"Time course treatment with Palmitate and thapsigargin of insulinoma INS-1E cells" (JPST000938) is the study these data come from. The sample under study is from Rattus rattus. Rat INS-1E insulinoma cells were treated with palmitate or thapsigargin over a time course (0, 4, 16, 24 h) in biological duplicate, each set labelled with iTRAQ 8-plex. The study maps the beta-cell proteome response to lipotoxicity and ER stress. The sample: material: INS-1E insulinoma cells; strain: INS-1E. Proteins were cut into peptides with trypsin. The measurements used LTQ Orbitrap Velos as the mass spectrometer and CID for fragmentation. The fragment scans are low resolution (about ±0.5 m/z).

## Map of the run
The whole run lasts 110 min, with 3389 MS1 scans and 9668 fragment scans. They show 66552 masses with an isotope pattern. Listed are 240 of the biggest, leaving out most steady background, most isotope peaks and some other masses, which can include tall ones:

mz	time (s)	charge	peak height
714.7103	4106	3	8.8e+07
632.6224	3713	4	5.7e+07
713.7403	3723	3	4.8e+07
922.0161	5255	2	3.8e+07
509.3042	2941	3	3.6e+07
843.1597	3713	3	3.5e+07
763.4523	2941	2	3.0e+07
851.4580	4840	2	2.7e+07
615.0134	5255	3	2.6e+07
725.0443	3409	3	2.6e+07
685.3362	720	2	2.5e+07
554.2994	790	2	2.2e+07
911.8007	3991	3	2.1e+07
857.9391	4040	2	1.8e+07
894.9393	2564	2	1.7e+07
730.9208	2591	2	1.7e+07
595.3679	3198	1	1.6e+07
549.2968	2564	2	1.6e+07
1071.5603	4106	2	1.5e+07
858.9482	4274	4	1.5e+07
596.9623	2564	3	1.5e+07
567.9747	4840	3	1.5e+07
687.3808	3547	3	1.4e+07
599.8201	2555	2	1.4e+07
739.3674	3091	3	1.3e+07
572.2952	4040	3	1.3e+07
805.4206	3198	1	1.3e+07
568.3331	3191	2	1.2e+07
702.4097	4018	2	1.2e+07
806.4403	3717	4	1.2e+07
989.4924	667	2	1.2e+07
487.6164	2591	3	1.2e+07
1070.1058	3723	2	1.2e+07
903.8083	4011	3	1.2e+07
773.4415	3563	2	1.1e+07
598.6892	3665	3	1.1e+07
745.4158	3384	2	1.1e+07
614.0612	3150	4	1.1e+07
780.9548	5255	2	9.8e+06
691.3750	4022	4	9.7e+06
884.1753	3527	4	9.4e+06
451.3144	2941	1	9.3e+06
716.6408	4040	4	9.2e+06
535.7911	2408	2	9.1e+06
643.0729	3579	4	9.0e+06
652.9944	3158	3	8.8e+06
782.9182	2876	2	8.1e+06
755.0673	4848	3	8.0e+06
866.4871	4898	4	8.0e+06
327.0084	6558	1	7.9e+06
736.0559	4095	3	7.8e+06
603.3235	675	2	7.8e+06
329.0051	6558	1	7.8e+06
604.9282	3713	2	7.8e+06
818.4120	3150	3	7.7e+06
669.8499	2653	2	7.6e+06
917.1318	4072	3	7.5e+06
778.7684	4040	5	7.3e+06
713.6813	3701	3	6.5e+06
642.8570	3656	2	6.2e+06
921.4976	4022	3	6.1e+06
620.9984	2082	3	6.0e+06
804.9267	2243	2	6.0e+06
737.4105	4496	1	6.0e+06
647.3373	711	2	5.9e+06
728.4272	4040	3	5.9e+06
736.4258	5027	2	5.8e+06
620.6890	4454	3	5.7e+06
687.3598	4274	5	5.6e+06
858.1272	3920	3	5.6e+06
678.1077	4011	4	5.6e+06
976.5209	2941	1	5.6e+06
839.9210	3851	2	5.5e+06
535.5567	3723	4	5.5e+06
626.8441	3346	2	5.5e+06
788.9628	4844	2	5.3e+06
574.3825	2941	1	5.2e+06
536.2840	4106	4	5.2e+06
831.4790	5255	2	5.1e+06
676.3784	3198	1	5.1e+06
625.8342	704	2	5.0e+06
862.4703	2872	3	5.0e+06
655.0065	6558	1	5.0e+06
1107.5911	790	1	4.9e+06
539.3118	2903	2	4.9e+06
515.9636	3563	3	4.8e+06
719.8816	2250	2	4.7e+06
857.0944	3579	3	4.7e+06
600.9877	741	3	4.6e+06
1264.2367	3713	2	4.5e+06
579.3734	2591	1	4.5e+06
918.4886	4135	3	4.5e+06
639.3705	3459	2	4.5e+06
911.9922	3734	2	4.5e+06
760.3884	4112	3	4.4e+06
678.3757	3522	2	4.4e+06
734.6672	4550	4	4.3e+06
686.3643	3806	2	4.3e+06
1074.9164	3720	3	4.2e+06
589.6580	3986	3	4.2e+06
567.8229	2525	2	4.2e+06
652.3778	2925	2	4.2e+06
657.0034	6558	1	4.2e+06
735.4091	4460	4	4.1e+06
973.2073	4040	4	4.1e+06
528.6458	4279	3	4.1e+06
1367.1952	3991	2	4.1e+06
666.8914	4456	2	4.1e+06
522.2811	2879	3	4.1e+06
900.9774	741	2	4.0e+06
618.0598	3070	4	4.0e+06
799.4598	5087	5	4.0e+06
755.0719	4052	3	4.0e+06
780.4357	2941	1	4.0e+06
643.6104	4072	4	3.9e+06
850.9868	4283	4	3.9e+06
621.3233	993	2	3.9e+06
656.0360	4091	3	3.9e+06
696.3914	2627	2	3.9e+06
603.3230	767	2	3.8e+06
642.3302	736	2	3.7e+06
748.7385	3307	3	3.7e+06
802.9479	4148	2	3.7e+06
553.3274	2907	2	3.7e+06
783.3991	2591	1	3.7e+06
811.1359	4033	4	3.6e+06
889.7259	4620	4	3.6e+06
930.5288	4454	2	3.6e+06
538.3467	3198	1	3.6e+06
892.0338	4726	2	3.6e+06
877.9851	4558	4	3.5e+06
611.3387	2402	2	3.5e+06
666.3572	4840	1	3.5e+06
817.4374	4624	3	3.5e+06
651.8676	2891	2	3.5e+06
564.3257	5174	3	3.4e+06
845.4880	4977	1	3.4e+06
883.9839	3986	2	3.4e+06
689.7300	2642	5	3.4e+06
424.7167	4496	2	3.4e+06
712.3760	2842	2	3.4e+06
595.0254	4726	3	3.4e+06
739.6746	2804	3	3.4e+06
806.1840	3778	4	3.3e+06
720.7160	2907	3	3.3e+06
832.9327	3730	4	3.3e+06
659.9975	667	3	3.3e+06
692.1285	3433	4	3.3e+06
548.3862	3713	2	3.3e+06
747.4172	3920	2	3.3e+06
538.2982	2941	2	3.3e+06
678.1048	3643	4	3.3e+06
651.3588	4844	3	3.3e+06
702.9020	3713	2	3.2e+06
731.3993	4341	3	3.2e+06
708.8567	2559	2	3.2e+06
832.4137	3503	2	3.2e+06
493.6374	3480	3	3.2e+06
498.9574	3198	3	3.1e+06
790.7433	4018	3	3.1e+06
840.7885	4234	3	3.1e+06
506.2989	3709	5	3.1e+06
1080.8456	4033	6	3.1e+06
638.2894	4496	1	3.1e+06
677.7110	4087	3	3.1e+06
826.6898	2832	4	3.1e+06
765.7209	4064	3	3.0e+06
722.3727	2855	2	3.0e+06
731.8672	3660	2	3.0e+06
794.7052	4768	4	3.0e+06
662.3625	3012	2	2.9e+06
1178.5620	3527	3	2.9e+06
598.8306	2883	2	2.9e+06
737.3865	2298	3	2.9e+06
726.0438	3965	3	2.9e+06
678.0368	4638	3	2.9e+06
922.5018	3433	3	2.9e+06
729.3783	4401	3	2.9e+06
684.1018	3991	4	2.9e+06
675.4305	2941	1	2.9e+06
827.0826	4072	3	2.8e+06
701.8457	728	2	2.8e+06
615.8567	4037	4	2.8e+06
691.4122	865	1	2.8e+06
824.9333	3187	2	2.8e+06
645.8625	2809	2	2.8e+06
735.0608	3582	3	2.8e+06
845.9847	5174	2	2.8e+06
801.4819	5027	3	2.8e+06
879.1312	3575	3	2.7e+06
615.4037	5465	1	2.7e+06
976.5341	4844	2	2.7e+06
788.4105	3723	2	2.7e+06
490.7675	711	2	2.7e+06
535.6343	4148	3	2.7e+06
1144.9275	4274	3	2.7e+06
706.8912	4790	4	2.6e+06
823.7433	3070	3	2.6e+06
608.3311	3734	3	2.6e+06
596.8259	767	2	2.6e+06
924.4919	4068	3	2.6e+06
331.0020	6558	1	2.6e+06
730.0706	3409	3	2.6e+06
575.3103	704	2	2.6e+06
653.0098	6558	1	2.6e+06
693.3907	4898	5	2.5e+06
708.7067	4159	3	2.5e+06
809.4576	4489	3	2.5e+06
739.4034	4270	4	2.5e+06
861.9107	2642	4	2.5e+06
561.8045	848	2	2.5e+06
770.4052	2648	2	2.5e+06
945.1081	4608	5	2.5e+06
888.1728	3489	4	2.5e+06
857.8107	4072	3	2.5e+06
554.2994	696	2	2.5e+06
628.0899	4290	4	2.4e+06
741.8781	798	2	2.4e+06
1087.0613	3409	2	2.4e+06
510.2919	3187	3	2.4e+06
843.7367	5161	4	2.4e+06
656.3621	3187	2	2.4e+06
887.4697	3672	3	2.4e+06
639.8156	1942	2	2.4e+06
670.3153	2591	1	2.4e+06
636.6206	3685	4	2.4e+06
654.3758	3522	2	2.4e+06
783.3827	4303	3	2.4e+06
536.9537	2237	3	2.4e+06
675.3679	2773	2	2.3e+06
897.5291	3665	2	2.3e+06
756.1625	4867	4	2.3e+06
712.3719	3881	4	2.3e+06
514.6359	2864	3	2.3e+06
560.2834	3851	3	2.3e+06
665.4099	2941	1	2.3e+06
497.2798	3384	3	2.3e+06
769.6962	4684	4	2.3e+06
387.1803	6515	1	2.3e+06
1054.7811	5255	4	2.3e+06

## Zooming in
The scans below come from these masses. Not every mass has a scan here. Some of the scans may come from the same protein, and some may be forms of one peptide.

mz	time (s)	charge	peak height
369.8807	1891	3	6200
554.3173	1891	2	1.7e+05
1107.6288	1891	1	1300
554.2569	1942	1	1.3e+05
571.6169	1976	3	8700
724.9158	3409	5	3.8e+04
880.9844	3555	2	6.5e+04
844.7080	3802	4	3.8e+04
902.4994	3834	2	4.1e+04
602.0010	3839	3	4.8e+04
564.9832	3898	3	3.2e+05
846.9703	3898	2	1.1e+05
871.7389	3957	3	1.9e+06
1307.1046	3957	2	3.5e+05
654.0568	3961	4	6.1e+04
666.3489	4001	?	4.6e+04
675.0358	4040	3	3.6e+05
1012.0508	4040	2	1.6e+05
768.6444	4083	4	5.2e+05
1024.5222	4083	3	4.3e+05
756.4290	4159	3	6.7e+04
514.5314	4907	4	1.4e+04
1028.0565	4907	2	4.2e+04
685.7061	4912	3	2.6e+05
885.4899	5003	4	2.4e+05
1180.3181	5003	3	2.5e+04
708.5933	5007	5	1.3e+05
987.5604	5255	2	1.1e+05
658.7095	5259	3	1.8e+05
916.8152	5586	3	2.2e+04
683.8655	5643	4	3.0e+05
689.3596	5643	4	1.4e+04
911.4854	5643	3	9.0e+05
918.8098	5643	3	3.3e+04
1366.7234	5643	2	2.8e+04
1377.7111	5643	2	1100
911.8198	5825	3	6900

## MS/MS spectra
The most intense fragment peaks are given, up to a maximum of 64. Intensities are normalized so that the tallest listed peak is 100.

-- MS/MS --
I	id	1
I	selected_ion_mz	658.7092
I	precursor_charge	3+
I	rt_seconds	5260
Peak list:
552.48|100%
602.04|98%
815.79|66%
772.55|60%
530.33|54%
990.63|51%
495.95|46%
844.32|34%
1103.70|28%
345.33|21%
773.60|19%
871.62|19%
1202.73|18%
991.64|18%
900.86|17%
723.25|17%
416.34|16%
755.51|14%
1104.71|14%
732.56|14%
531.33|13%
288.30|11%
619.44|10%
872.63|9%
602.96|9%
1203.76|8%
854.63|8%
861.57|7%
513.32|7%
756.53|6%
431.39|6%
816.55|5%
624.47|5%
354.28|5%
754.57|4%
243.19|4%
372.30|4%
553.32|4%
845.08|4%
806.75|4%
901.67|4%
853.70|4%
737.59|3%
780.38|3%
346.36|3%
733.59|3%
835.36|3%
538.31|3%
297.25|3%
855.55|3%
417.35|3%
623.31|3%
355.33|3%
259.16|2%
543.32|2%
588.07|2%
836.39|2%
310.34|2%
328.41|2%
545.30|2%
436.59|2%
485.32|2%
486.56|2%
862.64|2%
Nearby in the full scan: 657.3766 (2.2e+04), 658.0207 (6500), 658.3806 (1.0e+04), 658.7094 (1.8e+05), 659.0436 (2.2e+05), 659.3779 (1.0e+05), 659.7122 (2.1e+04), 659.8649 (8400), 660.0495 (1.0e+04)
Annotated peaks: 288.30 (y2 +LR), 345.33 (y3 +G), 416.34 (y4 +A), 530.33 (y5 +N), 772.55 (y7 +LE), 871.62 (y8 +V), 619.44 (b3 +[+304.2054]-SNL), 732.56 (b4 +L), 861.57 (b5 +E), 990.63 (b6 +E), 495.95 (b6^2), 1103.70 (b7 +L), 552.48 (b7^2), 1202.73 (b8 +V), 602.04 (b8^2), 723.25 (b10^2 +LE), 815.79 (b12^2 +NA), 844.32 (b13^2 +G), 900.86 (b14^2 +L), 513.32 (y5-17), 755.51 (y7-17), 417.35 (y4 M+1), 531.33 (y5 M+1), 733.59 (b4 M+1), 756.53 (y7-17 M+1), 773.60 (y7 M+1), 862.64 (b5 M+1), 872.63 (y8 M+1), 991.64 (b6 M+1), 1104.71 (b7 M+1), 1203.76 (b8 M+1)
First choice: [+304.2054]-SNLLEELVLENAGLR
Conf.: high, 99%

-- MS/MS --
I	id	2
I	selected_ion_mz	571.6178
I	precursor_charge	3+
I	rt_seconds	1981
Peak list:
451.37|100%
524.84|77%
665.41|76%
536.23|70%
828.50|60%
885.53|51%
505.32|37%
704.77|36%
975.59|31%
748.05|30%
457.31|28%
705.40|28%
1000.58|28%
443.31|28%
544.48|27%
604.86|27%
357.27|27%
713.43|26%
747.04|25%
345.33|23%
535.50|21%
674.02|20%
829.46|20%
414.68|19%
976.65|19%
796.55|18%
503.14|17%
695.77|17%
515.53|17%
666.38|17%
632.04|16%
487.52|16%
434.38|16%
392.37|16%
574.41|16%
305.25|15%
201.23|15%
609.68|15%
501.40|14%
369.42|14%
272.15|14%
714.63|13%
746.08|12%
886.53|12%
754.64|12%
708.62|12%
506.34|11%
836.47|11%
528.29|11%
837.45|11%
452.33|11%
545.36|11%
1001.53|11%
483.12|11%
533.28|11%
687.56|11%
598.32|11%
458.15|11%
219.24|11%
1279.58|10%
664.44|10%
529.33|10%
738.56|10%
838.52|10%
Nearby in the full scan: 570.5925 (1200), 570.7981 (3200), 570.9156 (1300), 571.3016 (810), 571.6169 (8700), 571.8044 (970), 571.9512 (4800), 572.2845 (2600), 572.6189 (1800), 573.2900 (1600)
Annotated peaks: 451.37 (y1 +K[+304.2054]), 713.43 (y3 +M[+15.9949]D), 357.27 (y3^2), 524.84 (y6^2 +YGD), 604.86 (y7^2 +C[+57.0215]), 392.37 (b1 +[+304.2054]-S), 505.32 (b2 +L), 665.41 (b3 +C[+57.0215]), 1000.58 (b6 +YGD), 574.41 (b7^2 +M[+15.9949]), 632.04 (b8^2 +D), 414.68 (y4^2 or b4^2), 443.31 (y5^2 or b5^2), 828.50 (y4 or b4), 885.53 (y5 or b5), 452.33 (y1 M+1), 506.34 (b2 M+1), 666.38 (b3 M+1), 1001.53 (b6 M+1)
First choice: [+304.2054]-SLC[+57.0215]YGDM[+15.9949]DK[+304.2054]
Conf.: high, 99%

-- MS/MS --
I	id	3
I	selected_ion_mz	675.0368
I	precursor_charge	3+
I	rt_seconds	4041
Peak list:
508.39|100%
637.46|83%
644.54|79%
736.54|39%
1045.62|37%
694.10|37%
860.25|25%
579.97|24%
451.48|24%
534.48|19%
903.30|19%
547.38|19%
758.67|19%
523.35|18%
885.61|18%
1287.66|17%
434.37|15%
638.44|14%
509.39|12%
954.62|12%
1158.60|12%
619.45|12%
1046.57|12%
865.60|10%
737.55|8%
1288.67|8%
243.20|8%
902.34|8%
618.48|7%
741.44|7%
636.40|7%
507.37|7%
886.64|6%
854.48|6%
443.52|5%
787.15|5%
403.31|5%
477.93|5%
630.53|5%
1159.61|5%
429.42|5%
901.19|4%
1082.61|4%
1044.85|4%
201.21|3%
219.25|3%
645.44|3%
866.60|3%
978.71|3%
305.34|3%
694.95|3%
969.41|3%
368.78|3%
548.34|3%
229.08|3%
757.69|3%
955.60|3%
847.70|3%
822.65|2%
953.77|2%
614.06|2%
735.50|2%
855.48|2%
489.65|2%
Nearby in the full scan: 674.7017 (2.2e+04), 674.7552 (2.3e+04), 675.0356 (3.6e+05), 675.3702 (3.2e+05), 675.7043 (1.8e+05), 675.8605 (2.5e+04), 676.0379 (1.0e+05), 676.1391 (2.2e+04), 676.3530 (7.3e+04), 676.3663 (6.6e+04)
Annotated peaks: 451.48 (y1 +K[+304.2054]), 508.39 (y2 +G), 637.46 (y3 +E), 736.54 (y4 +V), 368.78 (y4^2), 865.60 (y5 +E), 978.71 (y6 +L), 547.38 (b2 +[+304.2054]-EI), 618.48 (b3 +A), 885.61 (b6 +D[-18.0106]GL), 443.52 (b6^2), 1045.62 (b7 +C[+57.0215]), 523.35 (b7^2), 1158.60 (b8 +L), 579.97 (b8^2), 1287.66 (b9 +E), 644.54 (b9^2), 694.10 (b10^2 +V), 758.67 (b11^2 +E), 619.45 (y3-18), 509.39 (y2 M+1), 548.34 (b2 M+1), 638.44 (y3 M+1), 737.55 (y4 M+1), 866.60 (y5 M+1), 886.64 (b6 M+1), 1046.57 (b7 M+1), 1159.61 (b8 M+1), 1288.67 (b9 M+1)
First choice: [+304.2054]-EIAD[-18.0106]GLC[+57.0215]LEVEGK[+304.2054]
Conf.: fairly high, 85%

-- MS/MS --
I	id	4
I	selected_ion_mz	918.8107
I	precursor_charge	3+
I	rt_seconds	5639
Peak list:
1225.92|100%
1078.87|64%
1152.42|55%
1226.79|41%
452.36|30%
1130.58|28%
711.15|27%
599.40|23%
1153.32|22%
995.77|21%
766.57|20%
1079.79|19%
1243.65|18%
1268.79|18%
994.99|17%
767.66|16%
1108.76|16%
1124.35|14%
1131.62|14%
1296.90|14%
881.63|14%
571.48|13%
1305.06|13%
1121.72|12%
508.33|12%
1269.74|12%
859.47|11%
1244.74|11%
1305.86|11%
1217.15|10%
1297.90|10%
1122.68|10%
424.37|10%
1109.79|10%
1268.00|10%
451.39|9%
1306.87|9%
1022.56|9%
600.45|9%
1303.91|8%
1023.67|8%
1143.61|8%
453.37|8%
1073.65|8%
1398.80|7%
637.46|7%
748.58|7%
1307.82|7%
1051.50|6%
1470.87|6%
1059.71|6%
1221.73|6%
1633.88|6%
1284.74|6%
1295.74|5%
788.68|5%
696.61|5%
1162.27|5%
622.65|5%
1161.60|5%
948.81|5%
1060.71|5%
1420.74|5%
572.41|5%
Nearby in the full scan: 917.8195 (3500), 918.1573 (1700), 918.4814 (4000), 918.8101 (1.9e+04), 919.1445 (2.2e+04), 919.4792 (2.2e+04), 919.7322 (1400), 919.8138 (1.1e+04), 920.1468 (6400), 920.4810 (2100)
Annotated peaks: none made
First choice: no confident match

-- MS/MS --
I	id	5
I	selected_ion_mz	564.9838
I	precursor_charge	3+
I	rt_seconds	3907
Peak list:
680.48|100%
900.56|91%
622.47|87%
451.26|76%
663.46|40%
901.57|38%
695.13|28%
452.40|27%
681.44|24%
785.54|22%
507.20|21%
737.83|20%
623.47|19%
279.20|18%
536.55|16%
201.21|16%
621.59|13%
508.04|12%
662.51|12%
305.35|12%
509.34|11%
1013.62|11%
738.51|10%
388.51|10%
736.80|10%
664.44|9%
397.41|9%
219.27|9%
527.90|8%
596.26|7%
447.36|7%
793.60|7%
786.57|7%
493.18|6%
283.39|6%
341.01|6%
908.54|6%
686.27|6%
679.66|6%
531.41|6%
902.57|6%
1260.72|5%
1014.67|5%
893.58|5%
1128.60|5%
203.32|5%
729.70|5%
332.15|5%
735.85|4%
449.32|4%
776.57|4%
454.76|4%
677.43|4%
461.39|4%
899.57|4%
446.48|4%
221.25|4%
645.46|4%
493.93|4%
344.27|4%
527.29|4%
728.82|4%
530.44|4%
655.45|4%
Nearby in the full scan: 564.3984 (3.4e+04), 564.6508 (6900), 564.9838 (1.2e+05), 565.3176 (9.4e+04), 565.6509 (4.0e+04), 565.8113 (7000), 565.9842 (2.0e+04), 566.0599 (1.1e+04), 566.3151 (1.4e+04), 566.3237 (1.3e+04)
Annotated peaks: 283.39 (y2^2 +NK[+304.2054]), 680.48 (y3 +D), 793.60 (y4 +I), 397.41 (y4^2), 908.54 (y5 +D), 454.76 (y5^2), 536.55 (y6^2 +Y), 621.59 (y8^2 +GI), 509.34 (b2 +[+304.2054]-FG), 622.47 (b3 +I), 785.54 (b4 +Y), 900.56 (b5 +D), 1013.62 (b6 +I), 507.20 (b6^2), 1128.60 (b7 +D), 662.51 (y3-18), 663.46 (y3-17), 388.51 (y4-18^2), 623.47 (b3 M+1), 664.44 (y3-17 M+1), 681.44 (y3 M+1), 786.57 (b4 M+1), 901.57 (b5 M+1), 1014.67 (b6 M+1)
First choice: [+304.2054]-FGIYDIDNK[+304.2054]
Conf.: high, 99%

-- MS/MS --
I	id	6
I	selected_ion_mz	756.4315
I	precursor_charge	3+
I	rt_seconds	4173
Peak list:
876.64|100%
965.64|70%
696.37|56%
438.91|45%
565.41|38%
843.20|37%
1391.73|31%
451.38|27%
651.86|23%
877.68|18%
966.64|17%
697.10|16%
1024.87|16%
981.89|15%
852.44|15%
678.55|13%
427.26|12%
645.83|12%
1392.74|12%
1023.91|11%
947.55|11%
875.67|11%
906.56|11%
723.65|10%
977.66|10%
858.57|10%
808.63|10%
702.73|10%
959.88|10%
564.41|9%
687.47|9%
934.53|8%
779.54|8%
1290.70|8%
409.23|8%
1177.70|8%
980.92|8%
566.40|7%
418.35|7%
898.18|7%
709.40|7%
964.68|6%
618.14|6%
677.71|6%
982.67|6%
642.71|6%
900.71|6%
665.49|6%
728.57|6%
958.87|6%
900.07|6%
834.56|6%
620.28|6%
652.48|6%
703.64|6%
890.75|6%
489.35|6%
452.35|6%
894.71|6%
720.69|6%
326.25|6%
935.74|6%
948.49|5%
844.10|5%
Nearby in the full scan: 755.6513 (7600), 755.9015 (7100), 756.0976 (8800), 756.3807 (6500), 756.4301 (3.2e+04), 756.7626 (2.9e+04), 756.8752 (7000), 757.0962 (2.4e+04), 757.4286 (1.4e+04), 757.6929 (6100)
Annotated peaks: 451.38 (y1 +K[+304.2054]), 565.41 (y2 +N), 678.55 (y3 +I), 779.54 (y4 +T), 876.64 (y5 +P), 438.91 (y5^2), 977.66 (y6 +T), 489.35 (y6^2), 651.86 (y9^2 +PDL), 418.35 (b1 +[+304.2054]-L), 965.64 (b6), 1177.70 (b8 +PD), 1290.70 (b9 +L), 645.83 (b9^2), 1391.73 (b10 +T), 696.37 (b10^2), 858.57 (y5-18), 834.56 (b5-18), 947.55 (b6-18), 687.47 (b10-18^2), 843.20 (b13-18^2), 900.07 (b14-18^2), 452.35 (y1 M+1), 566.40 (y2 M+1), 877.68 (y5 M+1), 948.49 (b6-18 M+1), 966.64 (b6 M+1), 1392.74 (b10 M+1)
First choice: [+304.2054]-LEM[+15.9949]ASLPDLTPTINK[+304.2054]
Conf.: high, 99%

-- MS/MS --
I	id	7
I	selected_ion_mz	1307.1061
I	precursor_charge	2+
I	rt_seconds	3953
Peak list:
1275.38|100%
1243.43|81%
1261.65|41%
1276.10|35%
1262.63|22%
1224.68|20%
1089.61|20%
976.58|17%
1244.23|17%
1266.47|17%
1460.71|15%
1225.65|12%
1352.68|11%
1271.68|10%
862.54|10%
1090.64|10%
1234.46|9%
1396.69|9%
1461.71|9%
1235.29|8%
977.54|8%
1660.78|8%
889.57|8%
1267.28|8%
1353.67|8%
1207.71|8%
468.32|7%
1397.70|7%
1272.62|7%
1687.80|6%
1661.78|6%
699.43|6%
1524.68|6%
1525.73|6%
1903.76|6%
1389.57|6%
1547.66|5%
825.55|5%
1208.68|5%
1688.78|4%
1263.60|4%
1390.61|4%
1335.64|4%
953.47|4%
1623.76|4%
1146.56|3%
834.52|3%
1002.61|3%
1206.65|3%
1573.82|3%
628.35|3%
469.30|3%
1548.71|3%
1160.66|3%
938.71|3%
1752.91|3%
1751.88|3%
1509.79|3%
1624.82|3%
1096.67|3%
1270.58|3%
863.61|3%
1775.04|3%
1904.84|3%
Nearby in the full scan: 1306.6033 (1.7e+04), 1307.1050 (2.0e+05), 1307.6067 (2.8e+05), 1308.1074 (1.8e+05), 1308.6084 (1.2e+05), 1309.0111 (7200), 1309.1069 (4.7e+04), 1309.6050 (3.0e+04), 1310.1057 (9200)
Annotated peaks: 953.47 (y7), 1224.68 (y10 +SAI), 1352.68 (y11 +Q), 1524.68 (y13 +GD), 1751.88 (y15 +NI), 468.32 (b1 +[+304.2054]-Y), 628.35 (b2 +C[+57.0215]), 699.43 (b3 +A), 862.54 (b4 +Y), 976.58 (b5 +N), 1089.61 (b6 +I), 1146.56 (b7 +G), 1261.65 (b8 +D), 1389.57 (b9 +Q), 1547.66 (b11 +SA), 1660.78 (b12 +I), 1775.04 (b13 +N), 1206.65 (y10-18), 1207.71 (y10-17), 1335.64 (y11-17), 834.52 (a4), 863.61 (b4 M+1), 977.54 (b5 M+1), 1090.64 (b6 M+1), 1208.68 (y10-17 M+1), 1225.65 (y10 M+1), 1262.63 (b8 M+1), 1353.67 (y11 M+1), 1390.61 (b9 M+1), 1525.73 (y13 M+1), 1548.71 (b11 M+1), 1661.78 (b12 M+1), 1752.91 (y15 M+1)
First choice: [+304.2054]-YC[+57.0215]AYNIGDQSAINELM[+15.9949]QM[+15.9949]R
Conf.: high, 99%

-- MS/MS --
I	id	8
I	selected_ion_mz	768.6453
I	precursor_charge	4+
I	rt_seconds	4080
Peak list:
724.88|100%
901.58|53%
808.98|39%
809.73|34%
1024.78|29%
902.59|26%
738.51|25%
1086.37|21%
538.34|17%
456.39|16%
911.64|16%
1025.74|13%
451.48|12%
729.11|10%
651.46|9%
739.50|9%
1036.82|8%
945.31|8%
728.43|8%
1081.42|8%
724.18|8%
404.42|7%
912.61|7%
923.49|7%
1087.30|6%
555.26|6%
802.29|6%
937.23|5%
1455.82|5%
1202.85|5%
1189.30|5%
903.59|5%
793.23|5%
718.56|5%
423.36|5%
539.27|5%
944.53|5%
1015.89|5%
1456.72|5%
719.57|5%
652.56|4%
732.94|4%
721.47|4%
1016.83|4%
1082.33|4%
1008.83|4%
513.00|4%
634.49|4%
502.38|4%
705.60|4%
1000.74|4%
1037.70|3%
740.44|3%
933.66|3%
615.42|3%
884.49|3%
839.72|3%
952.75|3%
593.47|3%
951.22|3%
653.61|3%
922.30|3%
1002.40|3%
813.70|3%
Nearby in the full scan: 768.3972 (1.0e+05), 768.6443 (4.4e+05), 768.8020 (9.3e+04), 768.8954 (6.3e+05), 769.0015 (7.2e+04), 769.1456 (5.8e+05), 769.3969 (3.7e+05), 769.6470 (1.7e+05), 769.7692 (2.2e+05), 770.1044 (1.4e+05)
Annotated peaks: 423.36 (y3 +FTR), 538.34 (y4 +D), 651.46 (y5 +I), 738.51 (y6 +S), 901.58 (y7 +Y), 451.48 (y7^2), 1000.74 (y8 +V), 615.42 (y10^2 +DN), 1455.82 (y12 +PE), 728.43 (y12^2), 944.53 (y13^2 +K[+304.2054]), 1081.42 (y15^2 +LC[+57.0215]), 404.42 (b1 +[+304.2054]-V), 634.49 (b3 +TE), 911.64 (b5 +NY), 456.39 (b5^2), 808.98 (b8^2 +LC[+57.0215]K[+304.2054]), 922.30 (b10^2 +PE), 1036.82 (b12^2 +DN), 1086.37 (b13^2 +V), 1024.78 (y14^2 or b6), 539.27 (y4 M+1), 652.56 (y5 M+1), 739.50 (y6 M+1), 902.59 (y7 M+1), 912.61 (b5 M+1), 1456.72 (y12 M+1)
First choice: [+304.2054]-VTENYLC[+57.0215]K[+304.2054]PEDNVYSIDFTR
Conf.: high, 99%

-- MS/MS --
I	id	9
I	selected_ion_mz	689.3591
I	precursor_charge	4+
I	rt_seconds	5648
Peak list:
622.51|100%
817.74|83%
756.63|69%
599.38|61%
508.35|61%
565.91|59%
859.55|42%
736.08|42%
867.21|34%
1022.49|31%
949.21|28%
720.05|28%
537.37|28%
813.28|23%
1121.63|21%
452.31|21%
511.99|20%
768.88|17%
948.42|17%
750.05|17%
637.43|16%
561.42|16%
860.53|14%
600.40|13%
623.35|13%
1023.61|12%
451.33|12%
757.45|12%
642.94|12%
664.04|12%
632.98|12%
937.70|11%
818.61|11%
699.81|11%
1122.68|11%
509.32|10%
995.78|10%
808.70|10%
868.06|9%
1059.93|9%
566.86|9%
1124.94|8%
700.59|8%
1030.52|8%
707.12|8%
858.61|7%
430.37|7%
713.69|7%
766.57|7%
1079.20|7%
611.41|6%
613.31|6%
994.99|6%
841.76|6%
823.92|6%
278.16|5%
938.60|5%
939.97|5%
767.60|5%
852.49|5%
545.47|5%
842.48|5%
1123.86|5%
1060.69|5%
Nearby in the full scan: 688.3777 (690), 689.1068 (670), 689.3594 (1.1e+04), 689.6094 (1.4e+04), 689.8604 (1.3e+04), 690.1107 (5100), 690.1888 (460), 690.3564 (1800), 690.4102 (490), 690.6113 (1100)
Annotated peaks: 451.33 (y1 +K[+304.2054]), 508.35 (y2 +G), 637.43 (y3 +E), 766.57 (y4 +E), 537.37 (y7^2 +GLD[+21.9819]), 565.91 (y8^2 +G), 622.51 (y9^2 +I), 736.08 (y11^2 +NI), 817.74 (y12^2 +Y), 867.21 (y13^2 +V), 948.42 (y14^2 +Y), 452.31 (b1 +[+304.2054]-F), 599.38 (b2 +F), 859.55 (b4 +PY), 1022.49 (b5 +Y), 511.99 (b5^2), 1121.63 (b6 +V), 756.63 (b9^2 +YNI), 813.28 (b10^2 +I), 841.76 (b11^2 +G), 994.99 (b14^2 +GLD[+21.9819]), 613.31 (y9-18^2), 509.32 (y2 M+1), 600.40 (b2 M+1), 860.53 (b4 M+1), 1023.61 (b5 M+1), 1122.68 (b6 M+1)
First choice: [+304.2054]-FFPYYVYNIIGGLDEEGK[+304.2054] with a sodium ion in place of a proton (+21.982 Da); the site is not settled
Conf.: fairly high, 90%

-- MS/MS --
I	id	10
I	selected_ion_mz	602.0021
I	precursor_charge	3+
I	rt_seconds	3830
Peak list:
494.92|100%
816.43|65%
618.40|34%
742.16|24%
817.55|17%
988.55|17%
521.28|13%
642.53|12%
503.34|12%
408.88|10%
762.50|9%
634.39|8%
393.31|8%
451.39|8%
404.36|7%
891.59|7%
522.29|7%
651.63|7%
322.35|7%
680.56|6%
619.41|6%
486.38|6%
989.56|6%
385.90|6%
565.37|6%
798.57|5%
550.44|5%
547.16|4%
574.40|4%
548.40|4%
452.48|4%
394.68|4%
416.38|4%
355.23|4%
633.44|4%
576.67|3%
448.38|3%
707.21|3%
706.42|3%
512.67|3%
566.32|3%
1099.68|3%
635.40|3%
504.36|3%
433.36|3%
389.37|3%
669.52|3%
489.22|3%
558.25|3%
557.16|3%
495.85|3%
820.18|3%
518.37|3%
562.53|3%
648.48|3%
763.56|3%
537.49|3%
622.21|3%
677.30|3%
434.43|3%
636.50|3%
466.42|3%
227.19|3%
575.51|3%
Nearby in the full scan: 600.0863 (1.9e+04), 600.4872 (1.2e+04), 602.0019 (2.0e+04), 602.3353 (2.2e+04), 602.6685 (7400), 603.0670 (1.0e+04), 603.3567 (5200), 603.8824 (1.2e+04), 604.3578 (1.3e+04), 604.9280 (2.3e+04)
Annotated peaks: 322.35 (y2 +FR), 393.31 (y3 +A), 521.28 (y4 +Q), 634.39 (y5 +L), 762.50 (y6 +Q), 891.59 (y7 +E), 988.55 (y8 +P), 494.92 (y8^2), 404.36 (b1 +[+304.2054]-V), 503.34 (b2 +V), 618.40 (b3 +D), 816.43 (b5 +PT), 408.88 (b5^2), 742.16 (b11^2), 798.57 (b5-18), 642.53 (b9^2 or y11-18^2), 619.41 (b3 M+1), 635.40 (y5 M+1), 763.56 (y6 M+1), 817.55 (b5 M+1), 989.56 (y8 M+1)
First choice: [+304.2054]-VVDPTPEQLQAFR
Conf.: high, 99%

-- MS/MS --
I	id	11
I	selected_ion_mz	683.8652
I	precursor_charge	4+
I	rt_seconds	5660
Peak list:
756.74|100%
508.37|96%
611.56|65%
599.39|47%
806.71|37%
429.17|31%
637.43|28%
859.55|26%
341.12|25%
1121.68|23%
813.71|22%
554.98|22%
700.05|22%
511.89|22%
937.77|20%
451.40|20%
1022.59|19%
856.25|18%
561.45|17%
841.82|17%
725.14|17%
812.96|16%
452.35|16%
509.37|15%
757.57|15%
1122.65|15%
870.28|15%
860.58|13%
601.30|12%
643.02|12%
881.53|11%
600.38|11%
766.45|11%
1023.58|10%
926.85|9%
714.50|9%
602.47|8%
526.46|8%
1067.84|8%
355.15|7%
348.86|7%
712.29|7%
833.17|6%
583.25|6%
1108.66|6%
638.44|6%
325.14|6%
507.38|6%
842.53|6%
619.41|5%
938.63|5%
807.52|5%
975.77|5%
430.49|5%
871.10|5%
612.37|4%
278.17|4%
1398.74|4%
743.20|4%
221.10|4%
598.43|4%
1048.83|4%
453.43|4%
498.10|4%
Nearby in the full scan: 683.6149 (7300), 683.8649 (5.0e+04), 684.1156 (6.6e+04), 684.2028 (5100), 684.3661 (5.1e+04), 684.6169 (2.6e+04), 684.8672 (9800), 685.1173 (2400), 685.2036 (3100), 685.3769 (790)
Relative to scan 9, the neutral mass is about 21.98 Da lighter. Recurring here: that scan's b6, b9^2, b10^2, b11^2, y1, y2, y3 and y4. Shifted by that mass, divided by the ion's charge: scan 9's y7^2 to 526.46, y8^2 to 554.98, y9^2 to 611.56, y11^2 to 725.14, y12^2 to 806.71.
Annotated peaks: 451.40 (y1 +K[+304.2054]), 508.37 (y2 +G), 637.43 (y3 +E), 766.45 (y4 +E), 881.53 (y5 +D), 526.46 (y7^2 +GL), 1108.66 (y8 +G), 554.98 (y8^2), 611.56 (y9^2 +I), 725.14 (y11^2 +NI), 806.71 (y12^2 +Y), 856.25 (y13^2 +V), 937.77 (y14^2 +Y), 1067.84 (y16^2 +PY), 599.39 (b2 +[+304.2054]-FF), 859.55 (b4 +PY), 1022.59 (b5 +Y), 511.89 (b5^2), 1121.68 (b6 +V), 643.02 (b7^2 +Y), 1398.74 (b8 +N), 700.05 (b8^2), 756.74 (b9^2 +I), 812.96 (b10^2 +I), 841.82 (b11^2 +G), 870.28 (b12^2 +G), 926.85 (b13^2 +L), 1048.83 (b15^2 +DE), 619.41 (y3-18), 509.37 (y2 M+1), 600.38 (b2 M+1), 638.44 (y3 M+1), 860.58 (b4 M+1), 1023.58 (b5 M+1), 1122.65 (b6 M+1)
First choice: [+304.2054]-FFPYYVYNIIGGLDEEGK[+304.2054]
Conf.: high, 99%

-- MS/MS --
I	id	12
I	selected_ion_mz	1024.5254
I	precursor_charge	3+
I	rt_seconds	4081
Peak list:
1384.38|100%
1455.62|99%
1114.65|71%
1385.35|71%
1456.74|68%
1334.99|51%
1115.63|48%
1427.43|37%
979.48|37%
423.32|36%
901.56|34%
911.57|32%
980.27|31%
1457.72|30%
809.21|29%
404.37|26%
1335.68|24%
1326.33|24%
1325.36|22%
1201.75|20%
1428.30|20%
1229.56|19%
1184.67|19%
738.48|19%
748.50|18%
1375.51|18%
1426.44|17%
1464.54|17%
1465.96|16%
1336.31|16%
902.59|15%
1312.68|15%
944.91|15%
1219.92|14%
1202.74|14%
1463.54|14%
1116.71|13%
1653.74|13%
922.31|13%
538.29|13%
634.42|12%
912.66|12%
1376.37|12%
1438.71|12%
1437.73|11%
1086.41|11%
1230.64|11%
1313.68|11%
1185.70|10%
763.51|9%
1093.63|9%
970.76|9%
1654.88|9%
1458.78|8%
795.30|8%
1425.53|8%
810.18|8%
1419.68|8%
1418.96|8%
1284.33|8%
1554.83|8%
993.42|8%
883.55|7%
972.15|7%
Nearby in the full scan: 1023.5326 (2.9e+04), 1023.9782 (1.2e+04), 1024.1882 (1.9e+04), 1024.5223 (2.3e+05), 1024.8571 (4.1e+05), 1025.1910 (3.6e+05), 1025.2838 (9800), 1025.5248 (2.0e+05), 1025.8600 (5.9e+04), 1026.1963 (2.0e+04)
Same neutral mass as scan 8, in a different charge state and at about the same time. The peaks in common include that scan's b10^2, b13^2, y3, y4, y6, y7, y12 and y13^2.
Annotated peaks: 423.32 (y3 +FTR), 538.29 (y4 +D), 738.48 (y6 +SI), 901.56 (y7 +Y), 1114.65 (y9 +NV), 1229.56 (y10 +D), 1455.62 (y12 +PE), 944.91 (y13^2 +K[+304.2054]), 1219.92 (y17^2), 1284.33 (y18^2 +E), 1334.99 (y19^2 +T), 404.37 (b1 +[+304.2054]-V), 634.42 (b3 +TE), 748.50 (b4 +N), 911.57 (b5 +Y), 1184.67 (b7 +LC[+57.0215]), 809.21 (b8^2 +K[+304.2054]), 922.31 (b10^2 +PE), 979.48 (b11^2 +D), 1086.41 (b13^2 +NV), 1325.36 (b17^2), 1437.73 (y12-18), 1438.71 (y12-17), 970.76 (b11-18^2), 902.59 (y7 M+1), 912.66 (b5 M+1), 1115.63 (y9 M+1), 1185.70 (b7 M+1), 1230.64 (y10 M+1), 1456.74 (y12 M+1)
First choice: [+304.2054]-VTENYLC[+57.0215]K[+304.2054]PEDNVYSIDFTR
Conf.: high, 99%

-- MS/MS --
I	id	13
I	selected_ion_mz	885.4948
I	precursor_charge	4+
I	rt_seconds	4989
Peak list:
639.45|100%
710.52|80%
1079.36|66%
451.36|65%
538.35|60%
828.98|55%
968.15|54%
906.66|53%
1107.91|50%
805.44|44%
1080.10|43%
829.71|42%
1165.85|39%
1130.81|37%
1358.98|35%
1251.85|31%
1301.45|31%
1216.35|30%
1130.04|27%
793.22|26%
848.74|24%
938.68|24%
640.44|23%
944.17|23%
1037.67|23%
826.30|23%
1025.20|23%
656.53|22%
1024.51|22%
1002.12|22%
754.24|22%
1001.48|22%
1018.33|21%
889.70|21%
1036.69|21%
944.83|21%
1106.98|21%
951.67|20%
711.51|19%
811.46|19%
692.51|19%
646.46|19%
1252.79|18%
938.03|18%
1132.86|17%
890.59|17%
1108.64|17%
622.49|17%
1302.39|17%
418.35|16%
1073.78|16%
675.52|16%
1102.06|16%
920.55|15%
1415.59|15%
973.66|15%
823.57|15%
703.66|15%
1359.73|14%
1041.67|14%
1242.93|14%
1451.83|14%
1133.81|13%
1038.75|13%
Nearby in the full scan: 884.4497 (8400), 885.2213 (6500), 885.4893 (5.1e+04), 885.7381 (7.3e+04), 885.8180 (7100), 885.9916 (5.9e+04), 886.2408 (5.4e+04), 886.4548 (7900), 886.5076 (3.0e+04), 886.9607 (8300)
Annotated peaks: 451.36 (y1 +K[+304.2054]), 538.35 (y2 +S), 639.45 (y3 +T), 710.52 (y4 +A), 823.57 (y5 +I), 938.68 (y6 +D), 1037.67 (y7 +V), 1108.64 (y8 +A), 675.52 (b3 +[+304.2054]-EIQ), 889.70 (b5 +TL), 1036.69 (b6 +M[+15.9949]), 1130.04 (b14^2), 1165.85 (b15^2 +A), 1216.35 (b16^2 +T), 1251.85 (b17^2 +A), 1301.45 (b18^2 +V), 1358.98 (b19^2 +D), 1415.59 (b20^2 +I), 692.51 (y4-18), 920.55 (y6-18), 640.44 (y3 M+1), 711.51 (y4 M+1), 1038.75 (y7 M+1)
First choice: [+304.2054]-EIQTLM[+15.9949]QFGDTEIK[+304.2054]ATAVDIATSK[+304.2054]
Conf.: fairly high, 90%

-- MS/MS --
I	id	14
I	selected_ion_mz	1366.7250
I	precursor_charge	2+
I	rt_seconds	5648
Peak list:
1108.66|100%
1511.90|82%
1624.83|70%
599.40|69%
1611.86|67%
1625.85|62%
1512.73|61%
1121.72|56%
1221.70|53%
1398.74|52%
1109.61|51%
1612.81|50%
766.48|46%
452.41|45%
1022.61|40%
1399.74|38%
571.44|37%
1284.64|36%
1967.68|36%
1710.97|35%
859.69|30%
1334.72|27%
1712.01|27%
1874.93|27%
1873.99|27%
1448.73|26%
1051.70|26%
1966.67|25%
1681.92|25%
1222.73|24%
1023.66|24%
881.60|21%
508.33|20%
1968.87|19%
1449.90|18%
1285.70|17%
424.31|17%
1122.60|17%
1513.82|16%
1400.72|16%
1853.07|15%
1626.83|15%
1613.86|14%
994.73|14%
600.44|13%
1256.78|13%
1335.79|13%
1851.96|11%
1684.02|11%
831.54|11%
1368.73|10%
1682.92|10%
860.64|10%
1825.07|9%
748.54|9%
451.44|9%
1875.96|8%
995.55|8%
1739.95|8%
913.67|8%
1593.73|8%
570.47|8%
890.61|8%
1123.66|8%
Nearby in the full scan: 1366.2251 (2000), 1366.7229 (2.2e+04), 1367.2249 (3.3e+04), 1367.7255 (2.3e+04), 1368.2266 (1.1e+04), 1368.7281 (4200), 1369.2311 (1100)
The same neutral mass as scan 11, in a different charge state and at about the same time. Shared peaks include scan 11's b5, b6, b8, y1, y2, y4, y5 and y8.
Annotated peaks: 451.44 (y1 +K[+304.2054]), 508.33 (y2 +G), 766.48 (y4 +EE), 881.60 (y5 +D), 1051.70 (y7 +GL), 1108.66 (y8 +G), 1221.70 (y9 +I), 1334.72 (y10 +I), 1448.73 (y11 +N), 1611.86 (y12 +Y), 1710.97 (y13 +V), 1873.99 (y14 +Y), 452.41 (b1 +[+304.2054]-F), 599.40 (b2 +F), 859.69 (b4 +PY), 1022.61 (b5 +Y), 1121.72 (b6 +V), 1284.64 (b7 +Y), 1398.74 (b8 +N), 1511.90 (b9 +I), 1624.83 (b10 +I), 1681.92 (b11 +G), 1851.96 (b13 +GL), 748.54 (y4-18), 1593.73 (y12-18), 424.31 (a1), 571.44 (a2), 831.54 (a4), 1256.78 (a7), 994.73 (y6 or a5), 600.44 (b2 M+1), 860.64 (b4 M+1), 1023.66 (b5 M+1), 1109.61 (y8 M+1), 1122.60 (b6 M+1), 1222.73 (y9 M+1), 1285.70 (b7 M+1), 1335.79 (y10 M+1), 1399.74 (b8 M+1), 1449.90 (y11 M+1), 1512.73 (b9 M+1), 1612.81 (y12 M+1), 1625.85 (b10 M+1), 1682.92 (b11 M+1), 1712.01 (y13 M+1), 1853.07 (b13 M+1), 1874.93 (y14 M+1)
First choice: [+304.2054]-FFPYYVYNIIGGLDEEGK[+304.2054]
Conf.: high, 99%

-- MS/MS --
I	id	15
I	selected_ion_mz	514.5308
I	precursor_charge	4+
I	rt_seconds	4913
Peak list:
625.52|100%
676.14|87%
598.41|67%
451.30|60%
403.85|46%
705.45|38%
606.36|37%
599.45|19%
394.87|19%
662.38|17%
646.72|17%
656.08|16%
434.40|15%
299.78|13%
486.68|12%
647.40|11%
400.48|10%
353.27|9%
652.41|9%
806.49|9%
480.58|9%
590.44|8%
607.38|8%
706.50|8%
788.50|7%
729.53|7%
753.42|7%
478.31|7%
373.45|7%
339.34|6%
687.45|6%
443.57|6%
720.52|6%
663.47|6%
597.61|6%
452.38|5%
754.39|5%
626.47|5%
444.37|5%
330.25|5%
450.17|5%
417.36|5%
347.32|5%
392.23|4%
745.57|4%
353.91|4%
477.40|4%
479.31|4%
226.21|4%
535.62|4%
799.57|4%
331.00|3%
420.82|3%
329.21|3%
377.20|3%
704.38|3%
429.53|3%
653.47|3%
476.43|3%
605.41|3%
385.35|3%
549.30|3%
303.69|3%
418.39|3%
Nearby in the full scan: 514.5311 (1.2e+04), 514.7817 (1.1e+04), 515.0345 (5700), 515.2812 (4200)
Annotated peaks: 451.30 (y1 +K[+304.2054]), 598.41 (y2 +F), 299.78 (y2^2), 625.52 (y7^2), 676.14 (y8^2 +T), 434.40 (b1 +[+304.2054]-E), 549.30 (b2 +D), 606.36 (b3 +G), 705.45 (b4 +V), 353.27 (b4^2), 806.49 (b5 +T), 403.85 (b5^2), 656.08 (b9^2), 687.45 (b4-18), 788.50 (b5-18), 607.38 (b3 M+1), 706.50 (b4 M+1)
First choice: [+304.2054]-EDGVTPFM[+15.9949]IFFK[+304.2054]
Conf.: high, 99%

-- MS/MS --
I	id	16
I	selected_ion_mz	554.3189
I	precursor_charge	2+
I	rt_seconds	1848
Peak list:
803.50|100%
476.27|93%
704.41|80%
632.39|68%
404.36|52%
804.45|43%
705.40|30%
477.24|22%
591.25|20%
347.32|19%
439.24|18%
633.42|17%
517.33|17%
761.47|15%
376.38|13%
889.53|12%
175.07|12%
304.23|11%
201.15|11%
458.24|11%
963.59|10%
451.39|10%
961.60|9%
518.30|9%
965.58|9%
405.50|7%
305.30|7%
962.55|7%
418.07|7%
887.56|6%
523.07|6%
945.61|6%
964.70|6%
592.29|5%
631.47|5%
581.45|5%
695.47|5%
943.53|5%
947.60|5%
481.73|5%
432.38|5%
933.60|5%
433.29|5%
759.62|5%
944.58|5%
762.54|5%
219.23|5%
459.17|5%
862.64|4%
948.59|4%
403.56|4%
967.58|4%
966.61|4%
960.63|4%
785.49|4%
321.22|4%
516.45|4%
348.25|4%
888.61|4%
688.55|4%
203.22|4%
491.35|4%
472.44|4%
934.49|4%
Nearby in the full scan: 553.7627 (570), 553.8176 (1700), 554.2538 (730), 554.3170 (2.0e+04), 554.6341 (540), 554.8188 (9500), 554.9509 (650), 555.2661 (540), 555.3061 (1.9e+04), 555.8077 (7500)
Annotated peaks: 175.07 (y1 +R), 347.32 (y3 +TA), 476.27 (y4 +E), 591.25 (y5 +D), 704.41 (y6 +L), 404.36 (b1 +[+304.2054]-V), 517.33 (b2 +L), 632.39 (b3 +D), 761.47 (b4 +E), 862.64 (b5 +T), 933.60 (b6 +A), 458.24 (y4-18), 376.38 (a1), 405.50 (b1 M+1), 477.24 (y4 M+1), 592.29 (y5 M+1), 633.42 (b3 M+1), 705.40 (y6 M+1), 762.54 (b4 M+1)
First choice: [+304.2054]-VLDETAR
Conf.: fairly high, 90%

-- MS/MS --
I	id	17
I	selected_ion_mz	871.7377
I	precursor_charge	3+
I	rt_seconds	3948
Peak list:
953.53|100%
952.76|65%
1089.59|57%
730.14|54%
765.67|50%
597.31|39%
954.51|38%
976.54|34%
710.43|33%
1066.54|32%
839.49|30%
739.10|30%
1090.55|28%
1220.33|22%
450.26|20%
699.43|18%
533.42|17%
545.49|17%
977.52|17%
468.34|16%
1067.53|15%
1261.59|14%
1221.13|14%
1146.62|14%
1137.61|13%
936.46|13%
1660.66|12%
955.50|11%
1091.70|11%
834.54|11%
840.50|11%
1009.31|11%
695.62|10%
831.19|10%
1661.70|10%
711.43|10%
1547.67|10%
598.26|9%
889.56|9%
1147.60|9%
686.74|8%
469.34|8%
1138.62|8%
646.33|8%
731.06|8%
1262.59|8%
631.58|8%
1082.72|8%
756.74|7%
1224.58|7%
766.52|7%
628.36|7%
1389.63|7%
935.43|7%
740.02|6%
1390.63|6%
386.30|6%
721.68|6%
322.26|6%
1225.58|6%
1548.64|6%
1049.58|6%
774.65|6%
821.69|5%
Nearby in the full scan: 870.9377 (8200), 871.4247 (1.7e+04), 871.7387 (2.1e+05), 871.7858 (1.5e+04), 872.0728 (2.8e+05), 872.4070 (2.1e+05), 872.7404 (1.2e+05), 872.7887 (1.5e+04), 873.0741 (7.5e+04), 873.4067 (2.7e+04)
The same neutral mass as scan 7, in a different charge state and at about the same time. Shared peaks include that scan's b5, b6, b7, b8, b9, b11, y7 and y10.
Annotated peaks: 322.26 (y2 +M[+15.9949]R), 450.26 (y3 +Q), 597.31 (y4 +M[+15.9949]), 710.43 (y5 +L), 839.49 (y6 +E), 953.53 (y7 +N), 1066.54 (y8 +I), 1137.61 (y9 +A), 1224.58 (y10 +S), 468.34 (b1 +[+304.2054]-Y), 628.36 (b2 +C[+57.0215]), 699.43 (b3 +A), 976.54 (b5 +YN), 1089.59 (b6 +I), 545.49 (b6^2), 1146.62 (b7 +G), 1261.59 (b8 +D), 1389.63 (b9 +Q), 695.62 (b9^2), 739.10 (b10^2 +S), 1547.67 (b11 +A), 774.65 (b11^2), 831.19 (b12^2 +I), 952.76 (b14^2 +NE), 1009.31 (b15^2 +L), 1082.72 (b16^2 +M[+15.9949]), 1220.33 (b18^2 +QM[+15.9949]), 935.43 (y7-18), 936.46 (y7-17), 1049.58 (y8-17), 730.14 (b10-18^2), 765.67 (b11-18^2), 834.54 (a4), 598.26 (y4 M+1), 711.43 (y5 M+1), 840.50 (y6 M+1), 954.51 (y7 M+1), 977.52 (b5 M+1), 1067.53 (y8 M+1), 1090.55 (b6 M+1), 1138.62 (y9 M+1), 1147.60 (b7 M+1), 1225.58 (y10 M+1), 1262.59 (b8 M+1), 1390.63 (b9 M+1), 1548.64 (b11 M+1)
First choice: [+304.2054]-YC[+57.0215]AYNIGDQSAINELM[+15.9949]QM[+15.9949]R
Conf.: high, 99%

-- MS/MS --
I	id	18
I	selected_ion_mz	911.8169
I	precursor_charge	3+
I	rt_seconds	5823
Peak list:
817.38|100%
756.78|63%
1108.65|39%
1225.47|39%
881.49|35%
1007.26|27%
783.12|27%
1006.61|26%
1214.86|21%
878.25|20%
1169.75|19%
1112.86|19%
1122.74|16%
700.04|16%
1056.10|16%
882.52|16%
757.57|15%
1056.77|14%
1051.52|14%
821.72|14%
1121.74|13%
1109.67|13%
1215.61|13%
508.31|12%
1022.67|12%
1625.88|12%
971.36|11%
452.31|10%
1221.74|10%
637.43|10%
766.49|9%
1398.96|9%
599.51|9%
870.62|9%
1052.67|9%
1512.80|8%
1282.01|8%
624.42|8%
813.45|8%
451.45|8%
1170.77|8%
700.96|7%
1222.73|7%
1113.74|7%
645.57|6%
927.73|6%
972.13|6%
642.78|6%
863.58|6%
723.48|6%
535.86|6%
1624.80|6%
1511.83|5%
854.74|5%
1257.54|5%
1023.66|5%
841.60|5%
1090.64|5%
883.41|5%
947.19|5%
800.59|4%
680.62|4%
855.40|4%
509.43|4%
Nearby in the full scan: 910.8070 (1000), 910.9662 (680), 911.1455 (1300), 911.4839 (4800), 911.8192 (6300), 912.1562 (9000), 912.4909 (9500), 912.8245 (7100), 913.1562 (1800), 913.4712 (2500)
Annotated peaks: 451.45 (y1 +K[+304.2054]), 508.31 (y2 +G), 637.43 (y3 +E), 766.49 (y4 +E), 881.49 (y5 +D), 1051.52 (y7 +GL), 1108.65 (y8 +G), 1221.74 (y9 +I), 452.31 (b1 +[+304.2054]-F), 599.51 (b2 +F), 1022.67 (b5 +PYY), 1121.74 (b6 +V), 1398.96 (b8 +YN), 700.04 (b8^2), 1511.83 (b9 +I), 756.78 (b9^2), 1624.80 (b10 +I), 863.58 (y5-18), 1090.64 (y8-18), 509.43 (y2 M+1), 882.52 (y5 M+1), 1023.66 (b5 M+1), 1052.67 (y7 M+1), 1109.67 (y8 M+1), 1222.73 (y9 M+1)
First choice: [+304.2054]-FFPYYVYNIIGGLDEEGK[+304.2054] at M+1
Conf.: medium, 70%
Alternative assignments: [+304.2054]-FFPYYVYN[+0.9840]IIGGLDEEGK[+304.2054] - very low, 15%

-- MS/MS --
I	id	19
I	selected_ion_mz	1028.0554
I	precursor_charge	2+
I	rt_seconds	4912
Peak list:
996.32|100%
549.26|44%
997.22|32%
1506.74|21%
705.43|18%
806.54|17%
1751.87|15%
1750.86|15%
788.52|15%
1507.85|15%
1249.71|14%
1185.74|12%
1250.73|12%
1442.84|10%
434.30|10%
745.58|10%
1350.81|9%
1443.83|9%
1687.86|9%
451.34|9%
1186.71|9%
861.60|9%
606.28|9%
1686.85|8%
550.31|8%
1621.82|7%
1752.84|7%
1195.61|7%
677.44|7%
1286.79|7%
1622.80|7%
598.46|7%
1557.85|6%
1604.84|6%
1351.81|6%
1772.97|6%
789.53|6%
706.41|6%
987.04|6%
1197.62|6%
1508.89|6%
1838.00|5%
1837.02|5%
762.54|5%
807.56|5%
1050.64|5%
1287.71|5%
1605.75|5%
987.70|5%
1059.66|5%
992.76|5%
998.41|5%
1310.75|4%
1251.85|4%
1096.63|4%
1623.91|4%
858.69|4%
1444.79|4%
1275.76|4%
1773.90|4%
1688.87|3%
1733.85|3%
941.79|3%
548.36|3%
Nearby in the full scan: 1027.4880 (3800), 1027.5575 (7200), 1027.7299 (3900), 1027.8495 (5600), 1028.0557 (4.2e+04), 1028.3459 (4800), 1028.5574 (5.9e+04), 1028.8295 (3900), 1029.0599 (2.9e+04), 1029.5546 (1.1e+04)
Same neutral mass as scan 15, in a different charge state and at about the same time. Recurring here: that scan's b1, b2, b3, b4, b5, y1 and y2.
Annotated peaks: 451.34 (y1 +K[+304.2054]), 598.46 (y2 +F), 745.58 (y3 +F), 858.69 (y4 +I), 1249.71 (y7 +PFM[+15.9949]), 1350.81 (y8 +T), 1506.74 (y10 +GV), 1621.82 (y11 +D), 434.30 (b1 +[+304.2054]-E), 549.26 (b2 +D), 606.28 (b3 +G), 705.43 (b4 +V), 806.54 (b5 +T), 1050.64 (b7 +PF), 1197.62 (b8 +M[+15.9949]), 1310.75 (b9 +I), 987.70 (y5-18), 788.52 (b5-18), 677.44 (a4), 550.31 (b2 M+1), 706.41 (b4 M+1), 789.53 (b5-18 M+1), 807.56 (b5 M+1), 1250.73 (y7 M+1), 1351.81 (y8 M+1), 1507.85 (y10 M+1), 1622.80 (y11 M+1)
First choice: [+304.2054]-EDGVTPFM[+15.9949]IFFK[+304.2054]
Conf.: high, 99%

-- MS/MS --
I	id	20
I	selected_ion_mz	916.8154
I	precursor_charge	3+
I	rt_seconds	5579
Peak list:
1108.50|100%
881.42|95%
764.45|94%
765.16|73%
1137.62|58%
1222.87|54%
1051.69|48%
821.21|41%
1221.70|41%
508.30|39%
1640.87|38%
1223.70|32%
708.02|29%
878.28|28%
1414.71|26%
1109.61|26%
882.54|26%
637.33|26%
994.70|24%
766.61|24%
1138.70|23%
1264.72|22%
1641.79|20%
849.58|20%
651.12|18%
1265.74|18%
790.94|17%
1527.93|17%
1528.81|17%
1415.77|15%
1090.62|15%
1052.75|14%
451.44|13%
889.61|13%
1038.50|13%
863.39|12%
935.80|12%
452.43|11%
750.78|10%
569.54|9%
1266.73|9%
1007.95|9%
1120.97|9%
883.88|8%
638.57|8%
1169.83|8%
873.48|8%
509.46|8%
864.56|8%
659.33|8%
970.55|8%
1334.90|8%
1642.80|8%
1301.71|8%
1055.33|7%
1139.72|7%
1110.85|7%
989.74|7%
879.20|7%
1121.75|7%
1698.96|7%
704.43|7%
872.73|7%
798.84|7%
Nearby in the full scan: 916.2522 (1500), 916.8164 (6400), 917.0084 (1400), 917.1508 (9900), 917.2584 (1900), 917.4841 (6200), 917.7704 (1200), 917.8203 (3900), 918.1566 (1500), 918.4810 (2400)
Against scan 14, the neutral mass is about 15.99 Da heavier. Recurring here: that scan's y1, y2, y5, y7, y8, y9 and y10. Shifted by that mass: that scan's b5 to 1038.50, b6 to 1137.62, b8 to 1414.71, b9 to 1527.93, b10 to 1640.87.
Annotated peaks: 451.44 (y1 +K[+304.2054]), 508.30 (y2 +G), 637.33 (y3 +E), 881.42 (y5 +DE), 994.70 (y6 +L), 1051.69 (y7 +G), 1108.50 (y8 +G), 1221.70 (y9 +I), 1334.90 (y10 +I), 1038.50 (b5), 1137.62 (b6 +V), 569.54 (b6^2), 1414.71 (b8 +YN), 708.02 (b8^2), 1527.93 (b9 +I), 764.45 (b9^2), 1640.87 (b10 +I), 821.21 (b10^2), 849.58 (b11^2 +G), 878.28 (b12^2 +G), 1120.97 (b16^2), 863.39 (y5-18), 1090.62 (y8-18), 509.46 (y2 M+1), 864.56 (y5-18 M+1), 882.54 (y5 M+1), 1052.75 (y7 M+1), 1138.70 (b6 M+1), 1415.77 (b8 M+1), 1528.81 (b9 M+1), 1641.79 (b10 M+1)
First choice: [+304.2054]-FFP[+15.9949]YYVYNIIGGLDEEGK[+304.2054]
Conf.: medium, 70%

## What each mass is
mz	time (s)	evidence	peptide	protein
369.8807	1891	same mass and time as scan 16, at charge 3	[+304.2054]-VLDETAR	Lmnb2
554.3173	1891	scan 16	[+304.2054]-VLDETAR	Lmnb2
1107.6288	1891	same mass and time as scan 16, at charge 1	[+304.2054]-VLDETAR	Lmnb2
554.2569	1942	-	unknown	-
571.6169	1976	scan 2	[+304.2054]-SLC[+57.0215]YGDM[+15.9949]DK[+304.2054]	Cpne3
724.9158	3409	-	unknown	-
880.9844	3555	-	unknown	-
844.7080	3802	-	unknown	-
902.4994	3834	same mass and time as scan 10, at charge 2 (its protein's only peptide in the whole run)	[+304.2054]-VVDPTPEQLQAFR	Raf1 (rests on one peptide)
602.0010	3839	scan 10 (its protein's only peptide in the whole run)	[+304.2054]-VVDPTPEQLQAFR	Raf1 (rests on one peptide)
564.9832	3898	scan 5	[+304.2054]-FGIYDIDNK[+304.2054]	Cpne3
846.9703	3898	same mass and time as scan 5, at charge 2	[+304.2054]-FGIYDIDNK[+304.2054]	Cpne3
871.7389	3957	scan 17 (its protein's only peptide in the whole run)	[+304.2054]-YC[+57.0215]AYNIGDQSAINELM[+15.9949]QM[+15.9949]R	Srp68 (rests on one peptide)
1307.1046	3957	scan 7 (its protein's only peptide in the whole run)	[+304.2054]-YC[+57.0215]AYNIGDQSAINELM[+15.9949]QM[+15.9949]R	Srp68 (rests on one peptide)
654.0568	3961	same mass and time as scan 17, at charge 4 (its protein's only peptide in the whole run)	[+304.2054]-YC[+57.0215]AYNIGDQSAINELM[+15.9949]QM[+15.9949]R	Srp68 (rests on one peptide)
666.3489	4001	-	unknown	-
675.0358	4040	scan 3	[+304.2054]-EIAD[-18.0106]GLC[+57.0215]LEVEGK[+304.2054]	Tpt1
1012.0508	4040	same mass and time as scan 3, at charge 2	[+304.2054]-EIAD[-18.0106]GLC[+57.0215]LEVEGK[+304.2054]	Tpt1
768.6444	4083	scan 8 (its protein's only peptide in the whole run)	[+304.2054]-VTENYLC[+57.0215]K[+304.2054]PEDNVYSIDFTR	Unc119b (rests on one peptide)
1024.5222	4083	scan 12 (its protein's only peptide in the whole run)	[+304.2054]-VTENYLC[+57.0215]K[+304.2054]PEDNVYSIDFTR	Unc119b (rests on one peptide)
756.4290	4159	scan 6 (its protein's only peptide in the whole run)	[+304.2054]-LEM[+15.9949]ASLPDLTPTINK[+304.2054]	Lamb3 (rests on one peptide)
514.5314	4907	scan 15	[+304.2054]-EDGVTPFM[+15.9949]IFFK[+304.2054]	Tpt1
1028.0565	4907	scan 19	[+304.2054]-EDGVTPFM[+15.9949]IFFK[+304.2054]	Tpt1
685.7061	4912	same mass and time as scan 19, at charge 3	[+304.2054]-EDGVTPFM[+15.9949]IFFK[+304.2054]	Tpt1
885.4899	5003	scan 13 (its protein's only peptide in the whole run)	[+304.2054]-EIQTLM[+15.9949]QFGDTEIK[+304.2054]ATAVDIATSK[+304.2054]	Hspa12a (rests on one peptide)
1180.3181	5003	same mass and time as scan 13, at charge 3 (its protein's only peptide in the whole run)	[+304.2054]-EIQTLM[+15.9949]QFGDTEIK[+304.2054]ATAVDIATSK[+304.2054]	Hspa12a (rests on one peptide)
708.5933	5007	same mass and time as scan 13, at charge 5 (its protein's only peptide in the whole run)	[+304.2054]-EIQTLM[+15.9949]QFGDTEIK[+304.2054]ATAVDIATSK[+304.2054]	Hspa12a (rests on one peptide)
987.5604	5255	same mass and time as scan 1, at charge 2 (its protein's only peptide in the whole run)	[+304.2054]-SNLLEELVLENAGLR	Carmil1 (rests on one peptide)
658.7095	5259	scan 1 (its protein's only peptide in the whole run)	[+304.2054]-SNLLEELVLENAGLR	Carmil1 (rests on one peptide)
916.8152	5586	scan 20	[+304.2054]-FFP[+15.9949]YYVYNIIGGLDEEGK[+304.2054] (uncertain)	a variant or close relative of Psmb1, if the peptide is right
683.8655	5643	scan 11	[+304.2054]-FFPYYVYNIIGGLDEEGK[+304.2054]	a variant or close relative of Psmb1
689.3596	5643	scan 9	[+304.2054]-FFPYYVYNIIGGLDEEGK[+304.2054] with a sodium ion in place of a proton (+21.982 Da); the site is not settled	a variant or close relative of Psmb1
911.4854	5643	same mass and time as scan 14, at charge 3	[+304.2054]-FFPYYVYNIIGGLDEEGK[+304.2054]	a variant or close relative of Psmb1
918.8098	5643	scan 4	unknown	-
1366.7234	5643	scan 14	[+304.2054]-FFPYYVYNIIGGLDEEGK[+304.2054]	a variant or close relative of Psmb1
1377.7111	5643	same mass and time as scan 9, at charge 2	[+304.2054]-FFPYYVYNIIGGLDEEGK[+304.2054] plus a sodium ion in place of a proton (+21.982 Da), site not determined	a variant or close relative of Psmb1
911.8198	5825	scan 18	[+304.2054]-FFPYYVYNIIGGLDEEGK[+304.2054] at M+1 (uncertain)	a variant or close relative of Psmb1

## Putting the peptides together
- Scans 2 and 5: 2 peptides of Copine 3 (Cpne3, D3ZLA3, Rattus norvegicus). These scans cover residues 172-180 and 295-303 of its 628 residues.
- Scans 3, 15 and 19: 2 peptides of Translationally-controlled tumor protein (Tpt1, P63029, Rattus norvegicus). These scans cover residues 22-34 and 153-164 of its 172 residues.